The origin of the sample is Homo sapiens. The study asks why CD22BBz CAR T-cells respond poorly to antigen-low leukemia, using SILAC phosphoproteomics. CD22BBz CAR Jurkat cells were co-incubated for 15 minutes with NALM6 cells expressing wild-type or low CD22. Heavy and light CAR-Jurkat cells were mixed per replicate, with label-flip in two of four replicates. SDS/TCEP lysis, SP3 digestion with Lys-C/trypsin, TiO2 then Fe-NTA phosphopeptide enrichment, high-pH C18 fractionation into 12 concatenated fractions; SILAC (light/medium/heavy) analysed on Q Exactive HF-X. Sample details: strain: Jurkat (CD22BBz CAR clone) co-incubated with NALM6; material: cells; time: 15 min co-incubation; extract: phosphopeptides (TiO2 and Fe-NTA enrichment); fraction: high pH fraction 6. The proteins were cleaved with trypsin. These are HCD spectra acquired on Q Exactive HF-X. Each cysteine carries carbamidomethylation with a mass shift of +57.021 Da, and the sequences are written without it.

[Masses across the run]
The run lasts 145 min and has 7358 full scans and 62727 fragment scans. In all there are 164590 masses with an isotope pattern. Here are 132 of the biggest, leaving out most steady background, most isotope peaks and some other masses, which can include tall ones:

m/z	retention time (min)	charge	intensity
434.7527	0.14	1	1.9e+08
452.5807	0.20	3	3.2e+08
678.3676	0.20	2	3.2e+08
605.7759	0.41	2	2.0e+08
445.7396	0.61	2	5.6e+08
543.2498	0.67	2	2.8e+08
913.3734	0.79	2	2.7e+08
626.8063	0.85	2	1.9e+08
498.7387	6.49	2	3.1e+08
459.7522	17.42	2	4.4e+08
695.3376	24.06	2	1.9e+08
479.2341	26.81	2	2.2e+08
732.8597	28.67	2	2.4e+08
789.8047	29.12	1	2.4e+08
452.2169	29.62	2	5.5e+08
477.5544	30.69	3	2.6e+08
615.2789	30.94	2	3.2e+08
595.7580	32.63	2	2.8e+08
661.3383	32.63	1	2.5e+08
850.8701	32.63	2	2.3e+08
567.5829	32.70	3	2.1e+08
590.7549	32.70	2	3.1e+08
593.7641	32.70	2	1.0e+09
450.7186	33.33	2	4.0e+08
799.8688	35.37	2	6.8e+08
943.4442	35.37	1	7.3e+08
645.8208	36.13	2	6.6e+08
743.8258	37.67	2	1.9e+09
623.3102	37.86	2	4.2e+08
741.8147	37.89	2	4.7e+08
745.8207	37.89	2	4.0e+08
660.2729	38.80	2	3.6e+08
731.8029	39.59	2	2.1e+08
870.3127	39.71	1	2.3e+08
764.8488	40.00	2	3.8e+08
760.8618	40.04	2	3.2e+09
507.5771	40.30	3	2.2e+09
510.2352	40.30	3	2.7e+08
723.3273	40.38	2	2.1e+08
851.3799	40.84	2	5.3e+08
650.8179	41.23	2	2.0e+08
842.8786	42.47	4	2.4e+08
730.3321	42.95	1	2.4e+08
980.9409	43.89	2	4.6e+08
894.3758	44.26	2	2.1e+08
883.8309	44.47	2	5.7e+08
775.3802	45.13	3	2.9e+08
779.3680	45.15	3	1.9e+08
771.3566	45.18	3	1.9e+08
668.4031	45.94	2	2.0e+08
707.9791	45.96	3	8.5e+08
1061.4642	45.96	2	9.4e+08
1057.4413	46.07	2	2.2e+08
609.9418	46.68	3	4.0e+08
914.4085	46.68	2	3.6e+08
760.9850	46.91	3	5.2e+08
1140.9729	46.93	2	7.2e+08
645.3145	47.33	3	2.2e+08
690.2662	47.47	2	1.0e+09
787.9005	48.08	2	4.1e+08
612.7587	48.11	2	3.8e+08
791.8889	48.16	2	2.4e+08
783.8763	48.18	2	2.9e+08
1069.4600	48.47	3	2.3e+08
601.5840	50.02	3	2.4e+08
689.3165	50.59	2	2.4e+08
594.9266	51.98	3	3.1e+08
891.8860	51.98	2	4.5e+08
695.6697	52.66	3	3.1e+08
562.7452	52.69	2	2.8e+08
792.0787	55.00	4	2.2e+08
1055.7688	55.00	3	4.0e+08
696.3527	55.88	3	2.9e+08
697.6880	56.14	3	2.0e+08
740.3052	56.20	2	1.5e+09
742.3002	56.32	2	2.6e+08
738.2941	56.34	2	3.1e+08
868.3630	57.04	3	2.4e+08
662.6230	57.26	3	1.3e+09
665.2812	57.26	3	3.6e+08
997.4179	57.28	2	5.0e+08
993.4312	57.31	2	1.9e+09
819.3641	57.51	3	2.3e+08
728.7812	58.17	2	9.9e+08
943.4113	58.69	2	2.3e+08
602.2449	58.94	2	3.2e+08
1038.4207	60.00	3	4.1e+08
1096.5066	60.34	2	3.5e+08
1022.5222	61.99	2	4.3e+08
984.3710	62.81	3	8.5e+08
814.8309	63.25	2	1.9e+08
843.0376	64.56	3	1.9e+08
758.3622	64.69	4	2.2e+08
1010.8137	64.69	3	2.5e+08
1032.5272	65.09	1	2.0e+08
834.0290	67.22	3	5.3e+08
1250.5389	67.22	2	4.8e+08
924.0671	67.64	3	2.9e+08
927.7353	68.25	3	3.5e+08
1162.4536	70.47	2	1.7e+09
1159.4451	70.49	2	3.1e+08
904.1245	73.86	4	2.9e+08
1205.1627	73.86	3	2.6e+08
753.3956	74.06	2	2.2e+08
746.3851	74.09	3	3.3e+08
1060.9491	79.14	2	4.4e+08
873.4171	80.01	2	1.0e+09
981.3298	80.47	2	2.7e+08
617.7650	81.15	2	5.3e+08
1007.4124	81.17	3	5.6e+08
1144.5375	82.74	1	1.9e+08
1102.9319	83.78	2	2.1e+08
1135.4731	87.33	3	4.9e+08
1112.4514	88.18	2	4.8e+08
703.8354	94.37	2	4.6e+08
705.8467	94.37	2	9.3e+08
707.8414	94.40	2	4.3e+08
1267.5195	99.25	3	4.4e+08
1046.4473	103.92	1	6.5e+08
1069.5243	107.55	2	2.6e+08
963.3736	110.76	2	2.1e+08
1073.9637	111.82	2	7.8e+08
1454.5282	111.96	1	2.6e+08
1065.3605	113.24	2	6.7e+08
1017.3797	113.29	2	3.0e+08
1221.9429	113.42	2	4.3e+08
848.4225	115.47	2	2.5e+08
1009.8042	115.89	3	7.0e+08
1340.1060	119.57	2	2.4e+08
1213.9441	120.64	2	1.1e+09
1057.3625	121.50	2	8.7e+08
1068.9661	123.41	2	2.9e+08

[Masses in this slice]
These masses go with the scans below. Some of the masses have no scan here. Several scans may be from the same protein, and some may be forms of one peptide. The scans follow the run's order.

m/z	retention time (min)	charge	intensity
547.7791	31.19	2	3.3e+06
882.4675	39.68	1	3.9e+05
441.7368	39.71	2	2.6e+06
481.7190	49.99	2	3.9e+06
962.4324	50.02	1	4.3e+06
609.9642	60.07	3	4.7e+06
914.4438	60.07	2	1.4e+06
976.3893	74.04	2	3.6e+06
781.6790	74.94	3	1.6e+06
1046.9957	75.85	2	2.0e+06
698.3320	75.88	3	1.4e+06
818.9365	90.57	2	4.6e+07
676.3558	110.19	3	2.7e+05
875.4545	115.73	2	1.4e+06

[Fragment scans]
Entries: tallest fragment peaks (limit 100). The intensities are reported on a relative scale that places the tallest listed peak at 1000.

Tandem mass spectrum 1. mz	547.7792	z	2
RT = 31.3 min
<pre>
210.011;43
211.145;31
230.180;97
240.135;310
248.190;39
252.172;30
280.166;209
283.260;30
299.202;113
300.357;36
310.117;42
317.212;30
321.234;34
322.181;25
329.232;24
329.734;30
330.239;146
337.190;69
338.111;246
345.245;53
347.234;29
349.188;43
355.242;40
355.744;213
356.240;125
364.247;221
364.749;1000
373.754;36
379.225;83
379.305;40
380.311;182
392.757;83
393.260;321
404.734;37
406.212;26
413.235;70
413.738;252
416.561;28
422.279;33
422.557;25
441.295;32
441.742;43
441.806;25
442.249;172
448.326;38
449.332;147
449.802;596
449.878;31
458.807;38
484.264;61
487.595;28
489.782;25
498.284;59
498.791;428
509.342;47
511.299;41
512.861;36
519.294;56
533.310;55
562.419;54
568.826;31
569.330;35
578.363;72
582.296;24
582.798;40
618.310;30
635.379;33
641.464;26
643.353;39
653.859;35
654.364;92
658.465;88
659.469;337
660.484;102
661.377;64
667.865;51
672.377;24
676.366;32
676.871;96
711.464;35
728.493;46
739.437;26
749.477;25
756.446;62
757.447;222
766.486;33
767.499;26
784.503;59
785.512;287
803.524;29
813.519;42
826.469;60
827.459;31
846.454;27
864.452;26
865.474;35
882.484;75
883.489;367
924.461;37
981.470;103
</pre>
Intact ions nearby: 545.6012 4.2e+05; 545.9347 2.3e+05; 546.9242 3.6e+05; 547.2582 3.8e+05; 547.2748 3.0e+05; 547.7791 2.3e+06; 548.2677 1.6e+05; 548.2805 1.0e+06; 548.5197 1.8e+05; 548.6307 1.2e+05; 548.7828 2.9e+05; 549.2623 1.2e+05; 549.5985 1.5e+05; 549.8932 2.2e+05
Best match: IGS[Phospho]PLS[Phospho]PK[Label:2H(4)]K[Label:2H(4)] (confidence 99%)
Fragment matches: y2 +K[Label:2H(4)]K[Label:2H(4)] at 283.260, y3 +P at 380.311, y6 +PLS[Phospho] at 757.447, y6++ at 379.225, y7 +S[Phospho] at 924.461, y8 +G at 981.470, b3 +IGS[Phospho] at 338.111, y4-H3PO4 at 449.332, y5-H3PO4 at 562.419, y5-NH3++ at 322.181, y6-H3PO4 at 659.469, y6-H2O at 739.437, y6-H3PO4++ at 330.239, y7-H3PO4 at 826.469, y7-H3PO4++ at 413.738, y8-H3PO4 at 883.489, y8-H3PO4++ at 442.249, b3-H3PO4 at 240.135, b4-H3PO4 at 337.190, b8-H3PO4 at 846.454, a3 at 310.117, parent-H3PO4++ at 498.791

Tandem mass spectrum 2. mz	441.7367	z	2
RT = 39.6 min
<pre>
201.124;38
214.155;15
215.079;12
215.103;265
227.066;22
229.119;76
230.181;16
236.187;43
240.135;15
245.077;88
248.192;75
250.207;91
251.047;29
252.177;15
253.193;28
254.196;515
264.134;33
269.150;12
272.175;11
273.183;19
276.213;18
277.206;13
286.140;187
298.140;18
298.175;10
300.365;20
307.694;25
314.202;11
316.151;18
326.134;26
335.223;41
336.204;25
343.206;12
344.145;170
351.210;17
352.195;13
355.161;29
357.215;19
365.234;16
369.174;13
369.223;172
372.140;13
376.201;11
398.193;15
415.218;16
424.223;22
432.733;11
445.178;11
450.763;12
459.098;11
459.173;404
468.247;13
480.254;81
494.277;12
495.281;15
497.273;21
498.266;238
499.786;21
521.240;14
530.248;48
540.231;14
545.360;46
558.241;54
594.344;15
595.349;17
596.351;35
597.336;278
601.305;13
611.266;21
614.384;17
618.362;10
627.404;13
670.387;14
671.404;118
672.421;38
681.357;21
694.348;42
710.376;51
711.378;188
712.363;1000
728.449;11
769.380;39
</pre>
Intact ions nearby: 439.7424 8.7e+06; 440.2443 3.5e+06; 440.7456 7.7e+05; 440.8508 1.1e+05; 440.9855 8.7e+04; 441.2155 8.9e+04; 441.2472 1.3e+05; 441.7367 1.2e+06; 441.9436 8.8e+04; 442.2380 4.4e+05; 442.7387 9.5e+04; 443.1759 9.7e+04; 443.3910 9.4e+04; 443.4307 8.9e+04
Compared with scan 1, this peptide measures about 212.08 Da lighter. Moved by the same mass, divided by the ion's charge: scan 1's y6 to 545.360 (y5 here), y6++ to 273.183 (y5++ here), y7 to 712.363 (y6 here), y8 to 769.380 (y7 here).
Best match: IGS[Phospho]PLSPK[Label:2H(4)] (confidence 99%)
Fragment matches: y2 +PK[Label:2H(4)] at 248.192, y3 +S at 335.223, y5 +PL at 545.360, y5++ at 273.183, y6 +S[Phospho] at 712.363, y7 +G at 769.380, y2-H2O at 230.181, y6-H3PO4 at 614.384, y6-H2O at 694.348, y6-H3PO4++ at 307.694, y7-H3PO4 at 671.404, y7-H3PO4++ at 336.204, b3-H3PO4 at 240.135, parent-H2O++ at 432.733, int(PLS) at 298.175

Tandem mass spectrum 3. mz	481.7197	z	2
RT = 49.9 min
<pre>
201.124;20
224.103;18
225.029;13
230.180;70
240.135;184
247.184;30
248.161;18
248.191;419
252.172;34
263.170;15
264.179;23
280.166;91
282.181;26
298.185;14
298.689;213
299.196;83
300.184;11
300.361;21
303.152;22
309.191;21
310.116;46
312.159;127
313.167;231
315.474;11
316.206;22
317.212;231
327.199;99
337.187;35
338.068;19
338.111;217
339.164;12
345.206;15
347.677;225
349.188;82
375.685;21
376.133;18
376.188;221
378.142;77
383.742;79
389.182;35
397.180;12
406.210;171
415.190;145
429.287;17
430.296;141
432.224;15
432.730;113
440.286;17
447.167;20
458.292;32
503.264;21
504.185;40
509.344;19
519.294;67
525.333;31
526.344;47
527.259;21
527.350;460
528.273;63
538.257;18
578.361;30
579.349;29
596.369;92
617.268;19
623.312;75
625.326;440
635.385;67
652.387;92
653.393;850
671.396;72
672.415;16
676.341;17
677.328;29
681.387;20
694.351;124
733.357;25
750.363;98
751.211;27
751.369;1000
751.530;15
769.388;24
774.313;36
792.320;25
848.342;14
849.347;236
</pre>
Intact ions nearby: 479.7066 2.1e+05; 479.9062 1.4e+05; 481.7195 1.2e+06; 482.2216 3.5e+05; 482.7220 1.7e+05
Relative to scan 2, the neutral mass is about 79.97 Da heavier. Shared peaks include scan 2's y2. Shifted by that mass, divided by the ion's charge: that scan's y3 to 415.190, y5 to 625.326, y5++ to 313.167, y6 to 792.320, y7 to 849.347.
Best match: IGS[Phospho]PLS[Phospho]PK[Label:2H(4)] (confidence 99%)
Fragment matches: y2 +PK[Label:2H(4)] at 248.191, y3 +S[Phospho] at 415.190, y4 +L at 528.273, y5 +P at 625.326, y5++ at 313.167, y6 +S[Phospho] at 792.320, y7 +G at 849.347, b3 +IGS[Phospho] at 338.111, y2-H2O at 230.180, y3-H3PO4 at 317.212, y3-H2O at 397.180, y4-H3PO4 at 430.296, y5-H3PO4 at 527.350, y5-H3PO4++ at 264.179, y6-H3PO4 at 694.351, y6-H2O at 774.313, y6-H3PO4++ at 347.677, y7-H3PO4 at 751.369, y7-H3PO4++ at 376.188, b3-H3PO4 at 240.135, b4-H3PO4 at 337.187, b6-H3PO4 at 617.268, a3 at 310.116, parent-H3PO4++ at 432.730, int(GS[Phospho]) at 225.029, int(S[Phospho]PL) at 378.142

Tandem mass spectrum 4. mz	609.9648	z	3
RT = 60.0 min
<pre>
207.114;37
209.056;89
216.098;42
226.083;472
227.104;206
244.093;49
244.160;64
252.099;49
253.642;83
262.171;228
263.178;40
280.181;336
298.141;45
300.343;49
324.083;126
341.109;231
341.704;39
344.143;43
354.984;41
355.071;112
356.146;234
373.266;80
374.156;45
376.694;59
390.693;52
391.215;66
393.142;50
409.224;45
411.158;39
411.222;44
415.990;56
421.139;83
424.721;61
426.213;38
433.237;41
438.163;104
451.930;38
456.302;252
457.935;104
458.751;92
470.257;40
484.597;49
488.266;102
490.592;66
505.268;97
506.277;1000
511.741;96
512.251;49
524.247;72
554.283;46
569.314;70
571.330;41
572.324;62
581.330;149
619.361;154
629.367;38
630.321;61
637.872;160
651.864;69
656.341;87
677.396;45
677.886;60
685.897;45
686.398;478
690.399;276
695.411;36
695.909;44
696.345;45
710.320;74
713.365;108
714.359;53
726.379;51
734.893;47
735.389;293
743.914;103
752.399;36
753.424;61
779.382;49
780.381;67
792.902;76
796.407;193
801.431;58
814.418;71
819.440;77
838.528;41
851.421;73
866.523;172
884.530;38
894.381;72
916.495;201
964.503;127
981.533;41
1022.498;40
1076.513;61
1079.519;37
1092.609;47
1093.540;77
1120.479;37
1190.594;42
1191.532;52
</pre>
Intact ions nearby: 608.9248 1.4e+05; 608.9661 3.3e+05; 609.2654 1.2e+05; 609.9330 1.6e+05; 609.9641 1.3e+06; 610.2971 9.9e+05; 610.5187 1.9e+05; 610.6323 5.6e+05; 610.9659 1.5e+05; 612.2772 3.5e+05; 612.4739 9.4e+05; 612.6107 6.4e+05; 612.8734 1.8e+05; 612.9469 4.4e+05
Best match: ENDPLR[Label:13C(6)]T[Phospho]PEALPEEK[Label:2H(4)] (confidence 99%)
Fragment matches: y2 +EK[Label:2H(4)] at 280.181, y3 +E at 409.224, y4 +P at 506.277, y4++ at 253.642, y5 +L at 619.361, y6 +A at 690.399, y7 +E at 819.440, y8 +P at 916.495, y8++ at 458.751, y10++ +R[Label:13C(6)]T[Phospho] at 630.321, y12++ +PL at 735.389, y12+++ at 490.592, y13++ +D at 792.902, b2 +EN at 244.093, y2-H2O at 262.171, y3-H2O at 391.215, y4-H2O at 488.266, y7-H2O at 801.431, y10-H3PO4++ at 581.330, y11-H3PO4++ at 637.872, y12-H3PO4++ at 686.398, y12-H2O++ at 726.379, y13-H3PO4++ at 743.914, b2-H2O at 226.083, b3-H2O at 341.109, b4-H2O at 438.163, b6-H2O at 713.365, b6-NH3 at 714.359, b7-H3PO4 at 814.418, b7-H2O at 894.381, b9-H2O at 1120.479, a2 at 216.098, int(PE) at 227.104, int(PEA) at 298.141, int(R[Label:13C(6)]T[Phospho]) at 344.143, int(PEE) at 356.146, int(PLR[Label:13C(6)]) at 373.266, int(PEAL) at 411.222, int(PLR[Label:13C(6)]T[Phospho]) at 554.283, int(PLR[Label:13C(6)]T[Phospho]PE) at 780.381

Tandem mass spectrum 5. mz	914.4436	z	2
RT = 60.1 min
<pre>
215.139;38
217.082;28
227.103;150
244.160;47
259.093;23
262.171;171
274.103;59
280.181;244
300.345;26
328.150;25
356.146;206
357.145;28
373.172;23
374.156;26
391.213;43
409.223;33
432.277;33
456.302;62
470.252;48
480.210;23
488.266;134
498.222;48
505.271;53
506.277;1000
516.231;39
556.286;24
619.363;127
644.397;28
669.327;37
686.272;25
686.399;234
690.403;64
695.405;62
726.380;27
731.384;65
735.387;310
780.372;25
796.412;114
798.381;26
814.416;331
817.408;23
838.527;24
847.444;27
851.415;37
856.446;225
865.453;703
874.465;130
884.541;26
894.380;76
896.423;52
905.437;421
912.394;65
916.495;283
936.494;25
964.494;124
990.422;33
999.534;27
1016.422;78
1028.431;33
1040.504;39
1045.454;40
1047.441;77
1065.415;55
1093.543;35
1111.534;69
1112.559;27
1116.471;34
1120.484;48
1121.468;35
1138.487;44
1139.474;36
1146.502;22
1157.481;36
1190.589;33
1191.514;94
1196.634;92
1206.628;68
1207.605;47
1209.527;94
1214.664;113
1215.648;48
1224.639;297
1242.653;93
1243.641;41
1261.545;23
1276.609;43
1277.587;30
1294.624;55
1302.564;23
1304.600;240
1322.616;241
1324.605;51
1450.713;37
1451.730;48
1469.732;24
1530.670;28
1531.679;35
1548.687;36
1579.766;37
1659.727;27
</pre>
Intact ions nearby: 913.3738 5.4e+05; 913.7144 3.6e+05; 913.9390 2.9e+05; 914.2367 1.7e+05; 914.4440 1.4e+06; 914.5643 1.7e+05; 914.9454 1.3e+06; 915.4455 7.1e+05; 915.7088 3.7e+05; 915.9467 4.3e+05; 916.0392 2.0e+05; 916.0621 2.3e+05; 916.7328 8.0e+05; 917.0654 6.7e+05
The same neutral mass as scan 4, in a different charge state and at about the same time. Shared peaks include scan 4's y2, y3, y4, y5, y6, y8 and y12++.
Best match: ENDPLR[Label:13C(6)]T[Phospho]PEALPEEK[Label:2H(4)] (confidence 98%)
Fragment matches: y2 +EK[Label:2H(4)] at 280.181, y3 +E at 409.223, y4 +P at 506.277, y5 +L at 619.363, y6 +A at 690.403, y8 +PE at 916.495, y12++ at 735.387, b6 at 731.384, b7 +T[Phospho] at 912.394, b9 +PE at 1138.487, b10 +A at 1209.527, b11 +L at 1322.616, y2-H2O at 262.171, y3-H2O at 391.213, y4-H2O at 488.266, y9-H3PO4 at 999.534, y12-H3PO4++ at 686.399, y12-H2O++ at 726.380, b7-H3PO4 at 814.416, b7-H2O at 894.380, b9-H3PO4 at 1040.504, b9-H2O at 1120.484, b9-NH3 at 1121.468, b10-H2O at 1191.514, b11-H3PO4 at 1224.639, b11-H2O at 1304.600, b13-NH3 at 1531.679, b14-H3PO4 at 1579.766, b14-H2O at 1659.727, a11 at 1294.624, parent-H3PO4++ at 865.453, parent-H2O++ at 905.437, int(PE) at 227.103, int(EE) at 259.093, int(PEE) at 356.146, int(PLR[Label:13C(6)]T[Phospho]PE) at 780.372

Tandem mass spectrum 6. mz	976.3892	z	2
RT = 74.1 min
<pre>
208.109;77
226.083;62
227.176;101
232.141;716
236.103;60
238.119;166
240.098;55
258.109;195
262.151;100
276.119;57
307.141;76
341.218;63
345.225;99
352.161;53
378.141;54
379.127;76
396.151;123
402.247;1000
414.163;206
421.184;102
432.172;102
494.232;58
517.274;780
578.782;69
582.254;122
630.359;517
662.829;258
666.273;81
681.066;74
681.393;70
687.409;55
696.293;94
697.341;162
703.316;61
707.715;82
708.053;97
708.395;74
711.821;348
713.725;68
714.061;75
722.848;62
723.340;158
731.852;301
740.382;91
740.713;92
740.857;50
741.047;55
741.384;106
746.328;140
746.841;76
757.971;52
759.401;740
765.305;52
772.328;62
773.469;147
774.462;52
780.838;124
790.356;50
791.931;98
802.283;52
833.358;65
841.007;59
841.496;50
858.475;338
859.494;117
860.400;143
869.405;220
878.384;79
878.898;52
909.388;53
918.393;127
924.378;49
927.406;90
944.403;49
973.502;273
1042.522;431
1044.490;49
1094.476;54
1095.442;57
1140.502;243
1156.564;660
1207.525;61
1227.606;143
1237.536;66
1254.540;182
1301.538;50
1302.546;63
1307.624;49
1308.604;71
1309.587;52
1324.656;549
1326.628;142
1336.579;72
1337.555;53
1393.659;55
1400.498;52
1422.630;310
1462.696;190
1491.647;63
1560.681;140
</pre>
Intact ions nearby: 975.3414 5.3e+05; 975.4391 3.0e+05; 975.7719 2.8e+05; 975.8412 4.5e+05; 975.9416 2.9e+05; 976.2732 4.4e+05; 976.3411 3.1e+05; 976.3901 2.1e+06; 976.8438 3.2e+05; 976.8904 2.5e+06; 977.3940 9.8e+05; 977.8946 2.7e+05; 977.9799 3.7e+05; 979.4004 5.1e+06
Best match: TSSSS[Phospho]PANS[Phospho]DVEIDGIGR (confidence 98%)
Fragment matches: y2 +GR at 232.141, y3 +I at 345.225, y4 +G at 402.247, y5 +D at 517.274, y6 +I at 630.359, y7 +E at 759.401, y8 +V at 858.475, y9 +D at 973.502, y10 +S[Phospho] at 1140.502, y11 +N at 1254.540, y13 +PA at 1422.630, y13++ at 711.821, b3 +TSS at 276.119, y7-H2O at 741.384, y10-H3PO4 at 1042.522, y11-H3PO4 at 1156.564, y11-H3PO4++ at 578.782, y12-H3PO4 at 1227.606, y13-H3PO4 at 1324.656, y13-H3PO4++ at 662.829, y14-H3PO4 at 1491.647, y14-H3PO4++ at 746.328, y16-H3PO4++ at 833.358, b3-H2O at 258.109, b5-H3PO4 at 432.172, parent-H3PO4++ at 927.406

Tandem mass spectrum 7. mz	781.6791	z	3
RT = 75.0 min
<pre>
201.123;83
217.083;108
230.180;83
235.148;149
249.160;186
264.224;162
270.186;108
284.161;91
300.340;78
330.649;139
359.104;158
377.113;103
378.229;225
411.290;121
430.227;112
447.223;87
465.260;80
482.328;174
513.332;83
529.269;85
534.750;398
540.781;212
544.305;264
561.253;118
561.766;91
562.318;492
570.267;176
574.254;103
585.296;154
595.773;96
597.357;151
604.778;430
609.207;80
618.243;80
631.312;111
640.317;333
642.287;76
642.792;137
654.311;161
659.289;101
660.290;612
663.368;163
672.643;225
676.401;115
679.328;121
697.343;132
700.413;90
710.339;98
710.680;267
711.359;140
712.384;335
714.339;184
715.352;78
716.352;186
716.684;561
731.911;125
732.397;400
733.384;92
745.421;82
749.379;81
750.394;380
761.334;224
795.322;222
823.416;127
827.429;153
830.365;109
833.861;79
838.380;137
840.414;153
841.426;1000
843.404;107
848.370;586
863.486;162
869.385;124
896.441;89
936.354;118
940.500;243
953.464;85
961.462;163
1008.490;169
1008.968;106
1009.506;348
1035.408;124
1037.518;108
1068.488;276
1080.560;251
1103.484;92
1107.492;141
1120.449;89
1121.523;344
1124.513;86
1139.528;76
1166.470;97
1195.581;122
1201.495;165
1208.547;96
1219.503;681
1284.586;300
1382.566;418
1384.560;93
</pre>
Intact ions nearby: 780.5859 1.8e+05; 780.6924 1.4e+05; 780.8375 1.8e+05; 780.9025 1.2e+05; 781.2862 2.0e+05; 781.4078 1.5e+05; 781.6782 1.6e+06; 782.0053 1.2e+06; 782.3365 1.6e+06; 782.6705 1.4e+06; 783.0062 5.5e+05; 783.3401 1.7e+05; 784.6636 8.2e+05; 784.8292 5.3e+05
Best match: DTCYS[Phospho]PK[Label:2H(4)]PSVYLSTPSSAS[Phospho]K[Label:2H(4)] (confidence 75%) or DTCYS[Phospho]PK[Label:2H(4)]PSVYLSTPSS[Phospho]ASK[Label:2H(4)] (confidence 20%)
The doubt is over which residue is modified.
Fragment matches (best match): y6 at 660.290, y6++ at 330.649, y7 +T at 761.334, y8 +S at 848.370, y9 +L at 961.462, y10 +Y at 1124.513, b2 +DT at 217.083, b3 +C at 377.113, b7 at 936.354, b9 +PS at 1120.449, b10 +V at 1219.503, b11 +Y at 1382.566, y4-H3PO4 at 378.229, y5-H3PO4 at 465.260, y6-H3PO4 at 562.318, y6-H2O at 642.287, y7-H3PO4 at 663.368, y8-H3PO4 at 750.394, y8-H2O at 830.365, y9-H3PO4 at 863.486, y10-NH3 at 1107.492, b3-H2O at 359.104, b5-H3PO4 at 609.207, b7-H3PO4 at 838.380, b10-H3PO4 at 1121.523, b10-H2O at 1201.495, b11-H3PO4 at 1284.586, b11-H3PO4++ at 642.792, b14-NH3++ at 833.861, int(PSV) at 284.161, int(PSVY) at 447.223, int(PK[Label:2H(4)]PSV) at 513.332, int(PK[Label:2H(4)]PSVY) at 676.401

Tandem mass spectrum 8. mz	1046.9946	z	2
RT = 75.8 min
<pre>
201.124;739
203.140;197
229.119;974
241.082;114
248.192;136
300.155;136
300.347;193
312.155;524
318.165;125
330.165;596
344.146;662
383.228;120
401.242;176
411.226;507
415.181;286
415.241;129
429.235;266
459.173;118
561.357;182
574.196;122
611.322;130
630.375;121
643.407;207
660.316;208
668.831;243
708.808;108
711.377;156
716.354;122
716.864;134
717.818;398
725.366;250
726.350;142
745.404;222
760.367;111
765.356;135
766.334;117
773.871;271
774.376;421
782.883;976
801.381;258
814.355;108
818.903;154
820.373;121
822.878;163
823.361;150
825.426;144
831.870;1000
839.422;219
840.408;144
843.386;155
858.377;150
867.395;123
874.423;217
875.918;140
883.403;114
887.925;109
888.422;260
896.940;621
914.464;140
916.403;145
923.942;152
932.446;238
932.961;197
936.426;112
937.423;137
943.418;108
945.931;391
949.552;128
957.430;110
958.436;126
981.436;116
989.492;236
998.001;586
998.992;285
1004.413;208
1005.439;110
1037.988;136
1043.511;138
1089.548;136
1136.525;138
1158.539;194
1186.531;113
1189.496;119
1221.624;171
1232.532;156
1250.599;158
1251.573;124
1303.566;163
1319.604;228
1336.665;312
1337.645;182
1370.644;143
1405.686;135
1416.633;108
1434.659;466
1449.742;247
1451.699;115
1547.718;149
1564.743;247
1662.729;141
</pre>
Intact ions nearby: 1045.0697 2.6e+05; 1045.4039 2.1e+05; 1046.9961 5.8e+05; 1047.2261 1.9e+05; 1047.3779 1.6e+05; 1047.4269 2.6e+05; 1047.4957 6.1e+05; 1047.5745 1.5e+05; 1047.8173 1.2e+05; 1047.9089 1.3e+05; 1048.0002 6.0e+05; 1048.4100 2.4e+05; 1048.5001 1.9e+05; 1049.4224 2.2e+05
Best match: VETVK[Label:2H(4)]S[Phospho]DNK[Label:2H(4)]DDDIDIDAI (confidence 99%)
Fragment matches: y2 +AI at 203.140, y3 +D at 318.165, y7 at 774.376, y11 at 1250.599, b2 +VE at 229.119, b3 +T at 330.165, b4 +V at 429.235, b5 +K[Label:2H(4)] at 561.357, b7 +S[Phospho]D at 843.386, b8 +N at 957.430, b9 +K[Label:2H(4)] at 1089.548, b11 +DD at 1319.604, b12++ +D at 717.818, b13 +I at 1547.718, b14 +D at 1662.729, b14++ at 831.870, b15++ +I at 888.422, b16++ +D at 945.931, b17++ +A at 981.436, y3-H2O at 300.155, y13-H3PO4 at 1434.659, y16-H2O++ at 923.942, b3-H2O at 312.155, b4-H2O at 411.226, b6-H3PO4 at 630.375, b7-H3PO4 at 745.404, b11-H3PO4 at 1221.624, b11-H3PO4++ at 611.322, b12-H3PO4 at 1336.665, b12-H2O at 1416.633, b12-H3PO4++ at 668.831, b12-H2O++ at 708.808, b13-H3PO4 at 1449.742, b13-H3PO4++ at 725.366, b13-H2O++ at 765.356, b14-H3PO4 at 1564.743, b14-H3PO4++ at 782.883, b14-H2O++ at 822.878, b14-NH3++ at 823.361, b15-H3PO4++ at 839.422, b16-H3PO4++ at 896.940, b16-NH3++ at 937.423, b17-H3PO4++ at 932.446, a2 at 201.124, a4 at 401.242, parent-H3PO4++ at 998.001, parent-H2O++ at 1037.988, int(DDI) at 344.146, int(DIDA) at 415.181, int(DDDI) at 459.173, b8 M+1 at 958.436

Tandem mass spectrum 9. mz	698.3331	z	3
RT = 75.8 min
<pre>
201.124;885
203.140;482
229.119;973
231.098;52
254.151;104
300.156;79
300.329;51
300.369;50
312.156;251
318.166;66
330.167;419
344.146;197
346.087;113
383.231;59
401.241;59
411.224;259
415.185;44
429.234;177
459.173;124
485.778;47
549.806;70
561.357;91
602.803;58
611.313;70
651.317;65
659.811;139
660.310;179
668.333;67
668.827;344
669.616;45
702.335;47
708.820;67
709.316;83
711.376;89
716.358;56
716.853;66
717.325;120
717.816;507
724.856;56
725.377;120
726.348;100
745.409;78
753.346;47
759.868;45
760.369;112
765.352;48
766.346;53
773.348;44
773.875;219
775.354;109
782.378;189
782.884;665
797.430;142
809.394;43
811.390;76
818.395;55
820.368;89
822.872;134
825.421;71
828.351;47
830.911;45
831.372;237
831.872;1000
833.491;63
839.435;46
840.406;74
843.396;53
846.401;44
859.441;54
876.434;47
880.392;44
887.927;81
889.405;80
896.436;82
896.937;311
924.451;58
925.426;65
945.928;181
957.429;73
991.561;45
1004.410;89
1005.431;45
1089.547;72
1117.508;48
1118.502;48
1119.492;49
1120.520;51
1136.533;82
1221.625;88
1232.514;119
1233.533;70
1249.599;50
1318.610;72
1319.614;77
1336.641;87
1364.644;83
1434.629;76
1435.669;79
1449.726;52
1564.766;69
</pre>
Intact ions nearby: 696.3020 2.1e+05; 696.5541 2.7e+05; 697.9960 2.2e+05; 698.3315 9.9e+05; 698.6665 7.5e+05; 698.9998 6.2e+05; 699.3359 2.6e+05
Same neutral mass as scan 8, at another charge and at about the same time. The peaks in common include scan 8's b8, b9, b11, b12++, b14++, b16++, y2 and y3.
Best match: VETVK[Label:2H(4)]S[Phospho]DNK[Label:2H(4)]DDDIDIDAI (confidence 98%)
Fragment matches: y2 +AI at 203.140, y3 +D at 318.166, y8 at 889.405, b2 +VE at 229.119, b3 +T at 330.167, b4 +V at 429.234, b5 +K[Label:2H(4)] at 561.357, b8 +S[Phospho]DN at 957.429, b9 +K[Label:2H(4)] at 1089.547, b11 +DD at 1319.614, b11++ at 660.310, b12 +D at 1434.629, b12++ at 717.816, b14++ +ID at 831.872, b16++ +ID at 945.928, y3-H2O at 300.156, b3-H2O at 312.156, b4-H2O at 411.224, b7-H3PO4 at 745.409, b8-H3PO4 at 859.441, b9-H3PO4 at 991.561, b11-H3PO4 at 1221.625, b11-H3PO4++ at 611.313, b12-H3PO4 at 1336.641, b12-H3PO4++ at 668.827, b12-H2O++ at 708.820, b13-H3PO4 at 1449.726, b13-H3PO4++ at 725.377, b13-H2O++ at 765.352, b14-H3PO4 at 1564.766, b14-H3PO4++ at 782.884, b14-H2O++ at 822.872, b15-H3PO4++ at 839.435, b16-H3PO4++ at 896.937, a2 at 201.124, a4 at 401.241, int(ET) at 231.098, int(DDI) at 344.146, int(DDD) at 346.087, int(DIDA) at 415.185, int(DDDI) at 459.173, b12-H2O++ M+1 at 709.316

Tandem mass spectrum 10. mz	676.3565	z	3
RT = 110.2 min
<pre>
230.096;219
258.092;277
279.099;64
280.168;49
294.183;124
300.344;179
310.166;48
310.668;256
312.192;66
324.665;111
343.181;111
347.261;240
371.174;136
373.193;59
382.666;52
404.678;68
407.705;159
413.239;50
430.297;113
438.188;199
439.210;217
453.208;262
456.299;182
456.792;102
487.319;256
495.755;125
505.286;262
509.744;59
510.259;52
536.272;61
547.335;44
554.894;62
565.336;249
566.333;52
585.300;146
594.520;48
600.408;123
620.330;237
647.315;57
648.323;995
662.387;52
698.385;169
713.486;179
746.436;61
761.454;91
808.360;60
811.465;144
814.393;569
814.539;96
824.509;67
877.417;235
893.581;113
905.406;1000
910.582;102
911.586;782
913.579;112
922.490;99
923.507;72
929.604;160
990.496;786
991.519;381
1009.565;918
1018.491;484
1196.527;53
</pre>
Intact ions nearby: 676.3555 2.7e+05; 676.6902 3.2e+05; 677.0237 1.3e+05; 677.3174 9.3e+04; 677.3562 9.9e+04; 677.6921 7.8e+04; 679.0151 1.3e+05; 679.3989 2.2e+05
Best match: DR[Label:13C(6)]CPLPCIPTLIGT[Phospho]PVK[Label:2H(4)] (confidence 99%)
Fragment matches: y3 +PVK[Label:2H(4)] at 347.261, y5 +GT[Phospho] at 585.300, y6 +I at 698.385, y7 +L at 811.465, y9 +PT at 1009.565, y9++ at 505.286, b3 +DR[Label:13C(6)]C at 438.188, b5 +PL at 648.323, b5++ at 324.665, b6++ +P at 373.193, b7 +C at 905.406, b7++ at 453.208, b8 +I at 1018.491, b8++ at 509.744, y4-H3PO4 at 430.297, y4-H2O at 510.259, y5-H3PO4 at 487.319, y6-H3PO4 at 600.408, y7-H3PO4 at 713.486, y8-H3PO4 at 814.539, y9-H3PO4 at 911.586, y9-H3PO4++ at 456.299, a5 at 620.330, a7 at 877.417, a8 at 990.496, int(CP-CO) at 230.096, int(CP) at 258.092, int(IPT-H2O) at 294.183, int(IPT) at 312.192, int(CPL) at 371.174

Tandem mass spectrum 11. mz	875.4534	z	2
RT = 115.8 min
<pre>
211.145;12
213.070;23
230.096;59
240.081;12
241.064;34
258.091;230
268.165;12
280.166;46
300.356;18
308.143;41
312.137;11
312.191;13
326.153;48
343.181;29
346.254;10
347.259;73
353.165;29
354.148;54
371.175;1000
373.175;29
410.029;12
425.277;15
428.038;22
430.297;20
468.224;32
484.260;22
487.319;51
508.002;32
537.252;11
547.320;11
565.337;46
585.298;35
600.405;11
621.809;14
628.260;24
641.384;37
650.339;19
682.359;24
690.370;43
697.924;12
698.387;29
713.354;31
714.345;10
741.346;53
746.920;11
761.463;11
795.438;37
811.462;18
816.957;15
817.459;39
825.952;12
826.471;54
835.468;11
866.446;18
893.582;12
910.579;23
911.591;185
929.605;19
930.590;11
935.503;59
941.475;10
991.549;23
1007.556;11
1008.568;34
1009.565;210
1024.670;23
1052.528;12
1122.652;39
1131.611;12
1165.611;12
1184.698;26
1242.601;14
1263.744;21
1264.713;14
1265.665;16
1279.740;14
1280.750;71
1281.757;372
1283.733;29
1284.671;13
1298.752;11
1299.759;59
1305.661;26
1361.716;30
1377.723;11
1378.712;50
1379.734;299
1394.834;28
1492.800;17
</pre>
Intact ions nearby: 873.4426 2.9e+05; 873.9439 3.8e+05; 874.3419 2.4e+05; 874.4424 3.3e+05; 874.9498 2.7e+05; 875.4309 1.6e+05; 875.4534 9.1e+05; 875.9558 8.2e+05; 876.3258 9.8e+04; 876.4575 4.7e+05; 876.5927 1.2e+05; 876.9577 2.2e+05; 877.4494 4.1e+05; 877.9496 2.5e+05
Against scan 10, the neutral mass is about 277.16 Da lighter. The peaks in common include scan 10's y3, y5, y6, y7 and y9. Moved by the same mass: scan 10's b5 to 371.175 (b3 here), b7 to 628.260 (b5 here), b8 to 741.346 (b6 here).
Best match: CPLPCIPTLIGT[Phospho]PVK[Label:2H(4)] (confidence 99%)
Fragment matches: y3 +PVK[Label:2H(4)] at 347.259, y5 +GT[Phospho] at 585.298, y6 +I at 698.387, y7 +L at 811.462, y9 +PT at 1009.565, y10 +I at 1122.652, y12 +PC at 1379.734, y12++ at 690.370, y13++ +L at 746.920, y14++ +P at 795.438, b2 +CP at 258.091, b3 +L at 371.175, b4 +P at 468.224, b5 +C at 628.260, b6 +I at 741.346, b9 +PTL at 1052.528, b10 +I at 1165.611, y4-H3PO4 at 430.297, y5-H3PO4 at 487.319, y6-H3PO4 at 600.405, y9-H3PO4 at 911.591, y9-H2O at 991.549, y10-H3PO4 at 1024.670, y11-H3PO4 at 1184.698, y11-NH3 at 1265.665, y12-H3PO4 at 1281.757, y12-H2O at 1361.716, y12-H3PO4++ at 641.384, y13-H3PO4 at 1394.834, y13-H3PO4++ at 697.924, b2-H2O at 240.081, b3-H2O at 353.165, b12-H3PO4 at 1305.661, a2 at 230.096, a3 at 343.181, parent-H3PO4++ at 826.471, parent-H2O++ at 866.446, int(PL) at 211.145, int(IPT) at 312.191, int(IPTL) at 425.277, int(LPCI) at 484.260, int(PCIPTL) at 682.359

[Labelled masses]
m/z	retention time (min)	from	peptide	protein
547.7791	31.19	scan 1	IGS[Phospho]PLS[Phospho]PK[Label:2H(4)]K[Label:2H(4)]	LARP1B
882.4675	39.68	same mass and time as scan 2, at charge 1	IGS[Phospho]PLSPK[Label:2H(4)]	LARP1B
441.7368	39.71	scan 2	IGS[Phospho]PLSPK[Label:2H(4)]	LARP1B
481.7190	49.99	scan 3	IGS[Phospho]PLS[Phospho]PK[Label:2H(4)]	LARP1B
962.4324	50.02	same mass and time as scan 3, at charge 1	IGS[Phospho]PLS[Phospho]PK[Label:2H(4)]	LARP1B
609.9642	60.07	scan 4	ENDPLR[Label:13C(6)]T[Phospho]PEALPEEK[Label:2H(4)]	ZFC3H1
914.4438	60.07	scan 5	ENDPLR[Label:13C(6)]T[Phospho]PEALPEEK[Label:2H(4)]	ZFC3H1
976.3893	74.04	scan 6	TSSSS[Phospho]PANS[Phospho]DVEIDGIGR	ZFC3H1
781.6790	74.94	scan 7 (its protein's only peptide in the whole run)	DTCYS[Phospho]PK[Label:2H(4)]PSVYLSTPSSAS[Phospho]K[Label:2H(4)] (site uncertain)	CD2AP (rests on one peptide)
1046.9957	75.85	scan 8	VETVK[Label:2H(4)]S[Phospho]DNK[Label:2H(4)]DDDIDIDAI	EIF5
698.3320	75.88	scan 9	VETVK[Label:2H(4)]S[Phospho]DNK[Label:2H(4)]DDDIDIDAI	EIF5
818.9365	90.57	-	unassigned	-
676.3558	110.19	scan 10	DR[Label:13C(6)]CPLPCIPTLIGT[Phospho]PVK[Label:2H(4)]	RACGAP1
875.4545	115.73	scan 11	CPLPCIPTLIGT[Phospho]PVK[Label:2H(4)]	RACGAP1

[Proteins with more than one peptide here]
- Scans 1, 2 and 3: 2 peptides of La-related protein 1B (LARP1B, Q659C4). These scans cover residues 338-346 of its 914 residues.
- Scans 4, 5 and 6: 2 peptides of Zinc finger C3H1 domain-containing protein (ZFC3H1, O60293). These scans cover residues 760-774 and 801-818 of its 1989 residues.
- Scans 10 and 11: 2 peptides of Rac GTPase-activating protein 1 (RACGAP1, Q9H0H5). These scans cover residues 329-345 of its 632 residues.